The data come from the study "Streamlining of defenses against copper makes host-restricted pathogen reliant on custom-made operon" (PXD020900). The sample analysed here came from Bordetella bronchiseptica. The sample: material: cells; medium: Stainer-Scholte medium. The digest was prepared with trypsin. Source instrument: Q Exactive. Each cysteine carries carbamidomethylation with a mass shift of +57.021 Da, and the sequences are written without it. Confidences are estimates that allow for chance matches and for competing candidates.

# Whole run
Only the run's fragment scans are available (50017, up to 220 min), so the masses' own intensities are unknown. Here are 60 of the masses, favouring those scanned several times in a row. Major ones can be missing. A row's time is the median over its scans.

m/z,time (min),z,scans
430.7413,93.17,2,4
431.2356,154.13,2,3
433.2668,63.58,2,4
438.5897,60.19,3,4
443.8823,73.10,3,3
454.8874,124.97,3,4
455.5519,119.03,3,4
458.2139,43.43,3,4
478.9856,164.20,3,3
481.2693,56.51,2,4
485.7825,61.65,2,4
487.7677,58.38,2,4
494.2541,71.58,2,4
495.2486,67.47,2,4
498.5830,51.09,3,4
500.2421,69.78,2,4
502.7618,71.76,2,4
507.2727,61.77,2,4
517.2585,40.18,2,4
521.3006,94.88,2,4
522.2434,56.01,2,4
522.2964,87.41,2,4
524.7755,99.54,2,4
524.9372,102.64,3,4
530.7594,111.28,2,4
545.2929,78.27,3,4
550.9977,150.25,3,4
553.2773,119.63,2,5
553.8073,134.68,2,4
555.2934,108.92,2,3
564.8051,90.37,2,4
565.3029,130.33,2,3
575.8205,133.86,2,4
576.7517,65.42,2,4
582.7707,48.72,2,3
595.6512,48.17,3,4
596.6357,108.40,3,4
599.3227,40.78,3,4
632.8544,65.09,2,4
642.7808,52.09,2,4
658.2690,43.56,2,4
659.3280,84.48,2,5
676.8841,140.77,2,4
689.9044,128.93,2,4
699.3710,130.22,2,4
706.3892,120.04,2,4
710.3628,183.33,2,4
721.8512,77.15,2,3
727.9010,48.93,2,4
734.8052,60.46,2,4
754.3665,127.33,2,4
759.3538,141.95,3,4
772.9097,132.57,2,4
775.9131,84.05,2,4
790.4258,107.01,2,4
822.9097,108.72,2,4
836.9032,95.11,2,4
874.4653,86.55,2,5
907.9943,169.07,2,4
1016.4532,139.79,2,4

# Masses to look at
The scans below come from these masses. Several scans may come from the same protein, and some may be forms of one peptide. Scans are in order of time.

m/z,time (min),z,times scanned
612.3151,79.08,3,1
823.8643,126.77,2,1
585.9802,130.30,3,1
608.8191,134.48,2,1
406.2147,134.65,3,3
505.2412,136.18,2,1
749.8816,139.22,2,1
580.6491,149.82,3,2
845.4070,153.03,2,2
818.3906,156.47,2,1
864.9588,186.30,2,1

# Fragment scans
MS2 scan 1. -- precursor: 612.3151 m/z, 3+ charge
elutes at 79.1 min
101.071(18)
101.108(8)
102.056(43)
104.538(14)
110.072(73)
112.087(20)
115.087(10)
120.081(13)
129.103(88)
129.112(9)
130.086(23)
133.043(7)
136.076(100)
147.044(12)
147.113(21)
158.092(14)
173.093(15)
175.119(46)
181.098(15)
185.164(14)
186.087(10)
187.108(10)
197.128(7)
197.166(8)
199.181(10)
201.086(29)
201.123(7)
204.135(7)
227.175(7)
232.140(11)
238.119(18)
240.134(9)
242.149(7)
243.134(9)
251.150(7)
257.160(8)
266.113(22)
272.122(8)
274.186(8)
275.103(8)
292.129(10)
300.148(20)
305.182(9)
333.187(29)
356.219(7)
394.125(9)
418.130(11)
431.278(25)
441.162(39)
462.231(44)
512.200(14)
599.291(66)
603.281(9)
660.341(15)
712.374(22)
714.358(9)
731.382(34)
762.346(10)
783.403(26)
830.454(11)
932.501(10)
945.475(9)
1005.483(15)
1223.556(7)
Best match: KQLLEYDDVANDQRK (firm)
Ions assigned:
y1 147.113
y3 431.278
y5 660.341
y6 731.382
y7 830.454
y8 945.475
y10 1223.556
b2 257.160
b8 1005.483
y1-H2O 129.103
y1-NH3 130.086
y6-NH3 714.358
y10-H2O++ 603.281
b2-NH3 240.134
b2-H2O++ 120.081
a1 101.108
int LLE 356.219
int YDD 394.125
imm Q 101.071
imm E 102.056
imm R-NH3 112.087
imm R 129.112
imm Y 136.076

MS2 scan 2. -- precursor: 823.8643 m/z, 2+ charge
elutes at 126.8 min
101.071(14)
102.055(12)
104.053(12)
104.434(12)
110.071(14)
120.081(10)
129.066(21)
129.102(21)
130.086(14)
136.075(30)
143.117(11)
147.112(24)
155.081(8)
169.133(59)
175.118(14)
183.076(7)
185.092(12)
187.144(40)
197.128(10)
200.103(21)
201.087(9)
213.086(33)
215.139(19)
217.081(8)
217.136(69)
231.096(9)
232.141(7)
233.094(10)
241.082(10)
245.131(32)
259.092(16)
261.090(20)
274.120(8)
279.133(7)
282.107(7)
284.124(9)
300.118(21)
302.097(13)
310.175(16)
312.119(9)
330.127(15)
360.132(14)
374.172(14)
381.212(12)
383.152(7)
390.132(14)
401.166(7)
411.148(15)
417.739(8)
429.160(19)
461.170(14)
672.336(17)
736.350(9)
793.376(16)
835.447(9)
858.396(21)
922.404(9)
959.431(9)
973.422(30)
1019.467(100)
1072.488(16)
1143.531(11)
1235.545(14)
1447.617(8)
Best match: GAAPDSEPEGGGGFWGR (firm)
Ions assigned:
y1 175.118
y2 232.141
y7 736.350
y8 793.376
y9 922.404
y10 1019.467
y12 1235.545
y14 1447.617
b2 129.066
b3 200.103
a2 101.071
int PDS-H2O 282.107
int APD 284.124
int PDS 300.118
int PDSE 429.160
imm E 102.055
imm F 120.081
Likely also present: IMEEAVDGEYQAYK [z=2] - y1 147.112, b2 245.131, y2 310.175, b3 374.172, y3 381.212, y5 672.336, y7 858.396, y8 973.422, y9 1072.488, y10 1143.531

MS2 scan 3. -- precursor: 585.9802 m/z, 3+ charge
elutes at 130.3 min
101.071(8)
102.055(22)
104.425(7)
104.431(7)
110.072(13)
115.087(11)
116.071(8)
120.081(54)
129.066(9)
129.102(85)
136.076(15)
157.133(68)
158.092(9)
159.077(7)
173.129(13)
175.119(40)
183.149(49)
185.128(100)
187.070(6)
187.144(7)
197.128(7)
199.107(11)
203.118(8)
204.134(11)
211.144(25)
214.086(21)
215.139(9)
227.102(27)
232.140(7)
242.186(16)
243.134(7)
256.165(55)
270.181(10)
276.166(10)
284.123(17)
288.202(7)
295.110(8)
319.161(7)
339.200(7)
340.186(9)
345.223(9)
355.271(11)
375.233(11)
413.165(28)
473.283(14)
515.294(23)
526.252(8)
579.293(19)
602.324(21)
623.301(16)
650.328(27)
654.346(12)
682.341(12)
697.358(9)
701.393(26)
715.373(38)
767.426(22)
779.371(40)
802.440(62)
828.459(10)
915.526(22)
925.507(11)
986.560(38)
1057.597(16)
Best match: LKLPEGEPIEAGM[Oxidation]VTR (firm)
Ions assigned:
y1 175.119
y2 276.166
y3 375.233
y5 579.293
y6 650.328
y7 779.371
b2 242.186
b3 355.271
b7 767.426
y1-NH3 158.092
y5-CH4SO 515.294
y7-CH4SO 715.373
y8-CH4SO 828.459
y9-CH4SO 925.507
imm E 102.055

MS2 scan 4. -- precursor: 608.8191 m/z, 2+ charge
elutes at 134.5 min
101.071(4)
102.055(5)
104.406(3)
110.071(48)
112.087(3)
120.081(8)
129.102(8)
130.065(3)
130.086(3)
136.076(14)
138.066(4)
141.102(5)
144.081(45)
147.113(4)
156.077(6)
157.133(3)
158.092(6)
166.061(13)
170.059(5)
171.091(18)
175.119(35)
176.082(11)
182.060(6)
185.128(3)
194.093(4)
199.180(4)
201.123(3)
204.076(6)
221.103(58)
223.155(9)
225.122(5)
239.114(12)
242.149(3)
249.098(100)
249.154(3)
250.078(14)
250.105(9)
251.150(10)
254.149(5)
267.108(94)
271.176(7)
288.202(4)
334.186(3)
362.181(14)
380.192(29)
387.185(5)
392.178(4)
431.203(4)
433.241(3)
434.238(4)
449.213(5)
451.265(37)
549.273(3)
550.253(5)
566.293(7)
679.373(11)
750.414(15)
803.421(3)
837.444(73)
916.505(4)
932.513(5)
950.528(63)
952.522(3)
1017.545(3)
Best match: EHLSALDYLR (firm)
Ions assigned:
y1 175.119
y2 288.202
y3 451.265
y4 566.293
y5 679.373
y6 750.414
y7 837.444
y8 950.528
b2 267.108
b3 380.192
y1-NH3 158.092
y2-NH3 271.176
y3-NH3 434.238
y8-H2O 932.513
b2-H2O 249.098
b3-H2O 362.181
b4-H2O 449.213
a1 102.055
a2 239.114
int AL-CO 157.133
int AL 185.128
int LS 201.123
int HL-CO 223.155
int HL 251.150
int SALD 387.185
int LDY 392.178
imm H 110.071
imm R-NH3 112.087
imm Y 136.076

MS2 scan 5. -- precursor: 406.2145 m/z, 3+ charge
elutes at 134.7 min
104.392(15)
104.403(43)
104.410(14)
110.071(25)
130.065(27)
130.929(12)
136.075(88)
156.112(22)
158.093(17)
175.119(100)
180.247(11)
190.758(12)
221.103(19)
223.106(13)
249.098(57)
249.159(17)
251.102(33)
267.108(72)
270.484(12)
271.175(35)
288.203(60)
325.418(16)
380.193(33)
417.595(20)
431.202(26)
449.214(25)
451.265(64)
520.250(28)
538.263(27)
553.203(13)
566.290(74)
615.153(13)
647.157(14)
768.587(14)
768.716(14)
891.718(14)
Same neutral mass as scan 4, at another charge and at about the same time. Recurring here: that scan's b2, b3, y1, y2, y3 and y4.
Best match: EHLSALDYLR (firm)
Ions assigned:
y1 175.119
y2 288.203
y3 451.265
y4 566.290
b2 267.108
b3 380.193
b5 538.263
y1-NH3 158.093
y2-NH3 271.175
b2-H2O 249.098
b4-H2O 449.214
b5-H2O 520.250
imm H 110.071
imm Y 136.075

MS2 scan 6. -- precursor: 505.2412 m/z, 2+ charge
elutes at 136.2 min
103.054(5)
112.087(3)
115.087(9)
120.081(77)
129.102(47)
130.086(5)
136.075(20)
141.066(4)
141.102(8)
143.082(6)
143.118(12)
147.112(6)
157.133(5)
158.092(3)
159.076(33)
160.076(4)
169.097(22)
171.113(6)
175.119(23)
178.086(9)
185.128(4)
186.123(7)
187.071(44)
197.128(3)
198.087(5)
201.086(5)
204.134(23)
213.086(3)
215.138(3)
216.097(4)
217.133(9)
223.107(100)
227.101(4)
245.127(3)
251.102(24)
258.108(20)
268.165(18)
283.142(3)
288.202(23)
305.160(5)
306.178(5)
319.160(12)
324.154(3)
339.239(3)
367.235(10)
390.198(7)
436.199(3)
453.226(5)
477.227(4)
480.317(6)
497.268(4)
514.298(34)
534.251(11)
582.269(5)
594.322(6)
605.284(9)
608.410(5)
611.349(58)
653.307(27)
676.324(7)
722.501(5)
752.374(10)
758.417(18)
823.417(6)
Best match: DAAVAEMFR (firm)
Ions assigned:
y1 175.119
y3 453.226
y4 582.269
y5 653.307
y6 752.374
y7 823.417
b2 187.071
b3 258.108
y1-NH3 158.092
y2-NH3 305.160
y3-NH3 436.199
a2 159.076
imm R-NH3 112.087
imm F 120.081
Likely also present: LKPAVVLLAAGSADGK [z=3] - y1 147.112, y2 204.134, y3 319.160, b3 339.239, y4 390.198, y5 477.227, y6 534.251, y7 605.284, b6 608.410, y8 676.324

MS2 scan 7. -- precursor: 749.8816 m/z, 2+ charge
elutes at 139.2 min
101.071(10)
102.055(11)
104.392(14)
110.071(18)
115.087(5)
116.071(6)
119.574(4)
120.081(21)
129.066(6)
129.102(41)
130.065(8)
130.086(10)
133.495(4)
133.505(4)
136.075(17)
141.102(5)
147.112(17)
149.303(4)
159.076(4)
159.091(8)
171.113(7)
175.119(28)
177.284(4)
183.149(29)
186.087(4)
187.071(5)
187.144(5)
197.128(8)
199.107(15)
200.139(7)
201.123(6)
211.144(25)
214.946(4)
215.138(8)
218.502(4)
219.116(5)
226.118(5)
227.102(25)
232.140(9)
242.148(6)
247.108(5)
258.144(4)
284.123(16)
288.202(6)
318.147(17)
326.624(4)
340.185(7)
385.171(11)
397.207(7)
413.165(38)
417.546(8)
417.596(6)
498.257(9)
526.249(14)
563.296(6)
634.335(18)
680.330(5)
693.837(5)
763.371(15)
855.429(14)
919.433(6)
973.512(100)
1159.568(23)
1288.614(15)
Best match: LPEGEPIEAGMVTR (firm)
Ions assigned:
y1 175.119
y5 563.296
y6 634.335
y7 763.371
y9 973.512
y11 1159.568
y12 1288.614
b2 211.144
b3 340.185
b4 397.207
b5 526.249
a2 183.149
a5 498.257
int PEG 284.123
int PEGE 413.165
imm E 102.055

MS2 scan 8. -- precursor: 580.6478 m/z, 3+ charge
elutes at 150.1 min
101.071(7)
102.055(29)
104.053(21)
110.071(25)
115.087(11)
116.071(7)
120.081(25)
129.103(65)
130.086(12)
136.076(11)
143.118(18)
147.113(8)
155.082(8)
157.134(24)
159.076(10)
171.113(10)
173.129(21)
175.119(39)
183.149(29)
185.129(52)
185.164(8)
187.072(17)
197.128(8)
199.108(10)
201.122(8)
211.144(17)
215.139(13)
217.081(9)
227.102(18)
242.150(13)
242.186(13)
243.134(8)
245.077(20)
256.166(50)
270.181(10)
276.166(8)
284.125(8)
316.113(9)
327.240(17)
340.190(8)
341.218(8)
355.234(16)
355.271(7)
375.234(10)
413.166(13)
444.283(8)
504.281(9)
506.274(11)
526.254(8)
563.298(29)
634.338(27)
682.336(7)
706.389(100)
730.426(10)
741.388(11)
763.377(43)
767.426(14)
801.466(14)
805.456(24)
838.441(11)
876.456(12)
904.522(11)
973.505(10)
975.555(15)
Against scan 3, the neutral mass is about 16.00 Da lighter. Recurring here: that scan's b2, b3, b7, y1, y2 and y3. Moved by the same mass: that scan's y5 to 563.298, y6 to 634.338, y7 to 763.377.
Best match: LKLPEGEPIEAGMVTR (firm)
Ions assigned:
y1 175.119
y2 276.166
y3 375.234
y4 506.274
y5 563.298
y6 634.338
y7 763.377
y8 876.456
y9 973.505
b2 242.186
b3 355.271
b7 767.426
int PEG 284.125
int EGE 316.113
int PEGE 413.166
imm E 102.055
imm M 104.053

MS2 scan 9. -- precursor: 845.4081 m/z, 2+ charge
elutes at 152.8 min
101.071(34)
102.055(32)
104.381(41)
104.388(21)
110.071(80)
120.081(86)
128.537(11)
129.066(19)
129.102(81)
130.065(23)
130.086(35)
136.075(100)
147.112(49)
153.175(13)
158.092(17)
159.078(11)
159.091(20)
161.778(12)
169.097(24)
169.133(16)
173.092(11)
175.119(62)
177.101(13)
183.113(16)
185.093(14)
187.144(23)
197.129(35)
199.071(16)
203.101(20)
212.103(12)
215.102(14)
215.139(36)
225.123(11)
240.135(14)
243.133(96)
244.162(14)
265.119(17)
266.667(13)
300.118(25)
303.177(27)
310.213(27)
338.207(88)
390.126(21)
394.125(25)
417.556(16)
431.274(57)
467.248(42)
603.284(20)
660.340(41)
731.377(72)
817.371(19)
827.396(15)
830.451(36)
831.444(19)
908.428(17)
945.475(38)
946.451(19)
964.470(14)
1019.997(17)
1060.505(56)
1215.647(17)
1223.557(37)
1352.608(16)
Relative to scan 1, this peptide measures about 145.12 Da lighter. Shared peaks include that scan's y1, y3, y5, y6, y7, y8 and y10.
Best match: [Gln->pyro-Glu]-QLLEYDDVANDQRK (firm)
Ions assigned:
y1 147.112
y3 431.274
y5 660.340
y6 731.377
y7 830.451
y8 945.475
y9 1060.505
y10 1223.557
y11 1352.608
b2 225.123
b3 338.207
b4 467.248
y1-H2O 129.102
y1-NH3 130.086
y10-H2O++ 603.284
a2 197.129
a3 310.213
int YDD 394.125
imm Q 101.071
imm E 102.055
imm Y 136.075

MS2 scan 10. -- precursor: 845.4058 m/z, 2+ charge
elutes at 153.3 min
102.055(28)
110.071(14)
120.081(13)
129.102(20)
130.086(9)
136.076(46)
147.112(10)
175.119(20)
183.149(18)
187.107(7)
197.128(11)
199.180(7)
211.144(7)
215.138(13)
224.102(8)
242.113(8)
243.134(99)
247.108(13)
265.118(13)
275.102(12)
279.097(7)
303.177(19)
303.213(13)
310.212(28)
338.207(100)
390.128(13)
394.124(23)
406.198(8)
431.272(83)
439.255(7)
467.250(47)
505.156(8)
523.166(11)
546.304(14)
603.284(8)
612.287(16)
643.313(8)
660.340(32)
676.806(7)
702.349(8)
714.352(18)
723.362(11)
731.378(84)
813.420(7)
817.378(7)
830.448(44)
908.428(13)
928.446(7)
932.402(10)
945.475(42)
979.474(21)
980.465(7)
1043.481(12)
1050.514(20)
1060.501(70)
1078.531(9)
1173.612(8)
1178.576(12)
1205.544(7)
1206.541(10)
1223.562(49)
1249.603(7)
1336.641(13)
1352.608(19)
The same precursor as scan 9. Recurring here: scan 9's y3, y5, y6, y7, y8, y9, y10 and y11.
Best match: [Gln->pyro-Glu]-QLLEYDDVANDQRK (firm)
Ions assigned:
y1 147.112
y2 303.213
y3 431.272
y4 546.304
y5 660.340
y6 731.378
y7 830.448
y8 945.475
y9 1060.501
y10 1223.562
y10++ 612.287
y11 1352.608
y11++ 676.806
b3 338.207
b4 467.250
y1-H2O 129.102
y1-NH3 130.086
y5-NH3 643.313
y6-NH3 714.352
y7-NH3 813.420
y8-NH3 928.446
y9-NH3 1043.481
y10-H2O 1205.544
y10-NH3 1206.541
y10-H2O++ 603.284
a2 197.128
a3 310.212
a4 439.255
int LE-CO 215.138
int LE 243.134
int YD 279.097
int YDD 394.124
int LEY 406.198
int EYDD 523.166
imm E 102.055
imm Y 136.076

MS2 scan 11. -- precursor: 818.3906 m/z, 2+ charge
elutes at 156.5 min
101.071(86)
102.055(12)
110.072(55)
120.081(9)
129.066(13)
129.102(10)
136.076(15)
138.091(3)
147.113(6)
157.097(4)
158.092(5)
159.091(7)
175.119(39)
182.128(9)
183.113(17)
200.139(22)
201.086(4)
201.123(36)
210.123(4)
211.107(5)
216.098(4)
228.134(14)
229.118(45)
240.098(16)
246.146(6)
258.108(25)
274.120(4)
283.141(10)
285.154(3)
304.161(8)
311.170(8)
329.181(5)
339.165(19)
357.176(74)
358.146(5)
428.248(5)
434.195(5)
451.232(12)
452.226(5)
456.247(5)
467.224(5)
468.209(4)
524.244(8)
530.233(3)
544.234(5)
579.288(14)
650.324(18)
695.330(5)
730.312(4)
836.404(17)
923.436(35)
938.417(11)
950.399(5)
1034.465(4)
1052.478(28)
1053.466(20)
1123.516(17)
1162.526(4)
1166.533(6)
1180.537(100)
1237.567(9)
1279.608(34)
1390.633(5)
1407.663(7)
Best match: VEQVGAESWAQFER (firm)
Ions assigned:
y1 175.119
y2 304.161
y3 451.232
y4 579.288
y5 650.324
y6 836.404
y7 923.436
y8 1052.478
y9 1123.516
y10 1180.537
y11 1279.608
y12 1407.663
b2 229.118
b3 357.176
b4 456.247
y1-NH3 158.092
y8-H2O 1034.465
y10-H2O 1162.526
y12-NH3 1390.633
b2-H2O 211.107
b3-H2O 339.165
b7-H2O 695.330
a2 201.123
a3 329.181
a4 428.248
int GA 129.066
int VG-CO 129.102
int VG 157.097
int QV-CO 200.139
int AE 201.086
int QV 228.134
int EQ-H2O 240.098
int EQ 258.108
int SW 274.120
int QVG 285.154
imm Q 101.071
imm E 102.055
imm F 120.081
imm W 159.091
Likely also present: YGHNTVYDHMALDGLEDAYDR [z=3] - y4 524.244, y8 938.417, b8 950.399, y10 1166.533, y11 1237.567

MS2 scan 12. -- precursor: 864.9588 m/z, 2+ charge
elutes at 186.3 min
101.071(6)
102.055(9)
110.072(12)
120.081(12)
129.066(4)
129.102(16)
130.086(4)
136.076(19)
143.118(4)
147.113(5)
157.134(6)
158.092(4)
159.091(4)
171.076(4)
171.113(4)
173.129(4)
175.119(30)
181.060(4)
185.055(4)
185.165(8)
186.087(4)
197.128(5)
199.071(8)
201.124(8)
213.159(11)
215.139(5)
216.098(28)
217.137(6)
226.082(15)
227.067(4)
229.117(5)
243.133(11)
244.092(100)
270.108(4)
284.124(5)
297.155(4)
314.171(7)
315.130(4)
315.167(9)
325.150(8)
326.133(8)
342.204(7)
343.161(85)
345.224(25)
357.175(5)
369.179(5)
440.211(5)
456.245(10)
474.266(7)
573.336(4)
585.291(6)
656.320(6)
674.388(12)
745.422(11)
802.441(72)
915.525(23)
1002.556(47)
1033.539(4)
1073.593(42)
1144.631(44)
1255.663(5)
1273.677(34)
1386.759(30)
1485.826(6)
Best match: NEVLEAASIGATVEGLR (firm)
Ions assigned:
y1 175.119
y3 345.224
y4 474.266
y5 573.336
y6 674.388
y7 745.422
y8 802.441
y9 915.525
y10 1002.556
y11 1073.593
y12 1144.631
y13 1273.677
y14 1386.759
y15 1485.826
b2 244.092
b3 343.161
b4 456.245
b5 585.291
b6 656.320
b13 1255.663
y1-NH3 158.092
b2-H2O 226.082
b2-NH3 227.067
b3-H2O 325.150
b3-NH3 326.133
a2 216.098
a3 315.167
int GA-CO 101.071
int GA 129.066
int IG-CO 143.118
int IG 171.113
int SI-CO 173.129
int VL-CO 185.165
int SI 201.124
int VL 213.159
int LE-CO 215.139
int EV 229.117
int LE 243.133
int LEA 314.171
int EVL 342.204
imm E 102.055

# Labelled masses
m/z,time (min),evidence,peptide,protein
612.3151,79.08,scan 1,KQLLEYDDVANDQRK,secA
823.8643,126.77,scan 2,GAAPDSEPEGGGGFWGR,Type II/IV secretion system protein (A0ABR4RE14)
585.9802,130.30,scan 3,LKLPEGEPIEAGM[Oxidation]VTR,secA
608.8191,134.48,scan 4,EHLSALDYLR,secA
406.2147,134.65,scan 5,EHLSALDYLR,secA
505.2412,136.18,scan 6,DAAVAEMFR,secA
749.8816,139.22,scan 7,LPEGEPIEAGMVTR,secA
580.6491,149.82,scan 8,LKLPEGEPIEAGMVTR,secA
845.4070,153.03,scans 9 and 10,[Gln->pyro-Glu]-QLLEYDDVANDQRK,secA
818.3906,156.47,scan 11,VEQVGAESWAQFER,secA
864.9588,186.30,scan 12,NEVLEAASIGATVEGLR,secA

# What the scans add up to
- Scans 1, 3, 4, 5, 6, 7, 8, 9, 10, 11 and 12: 8 peptides of Protein translocase subunit SecA (secA, Q7WFT1). These scans cover residues 617-632, 650-664, 671-696, 758-771 and 784-793 of its 911 residues.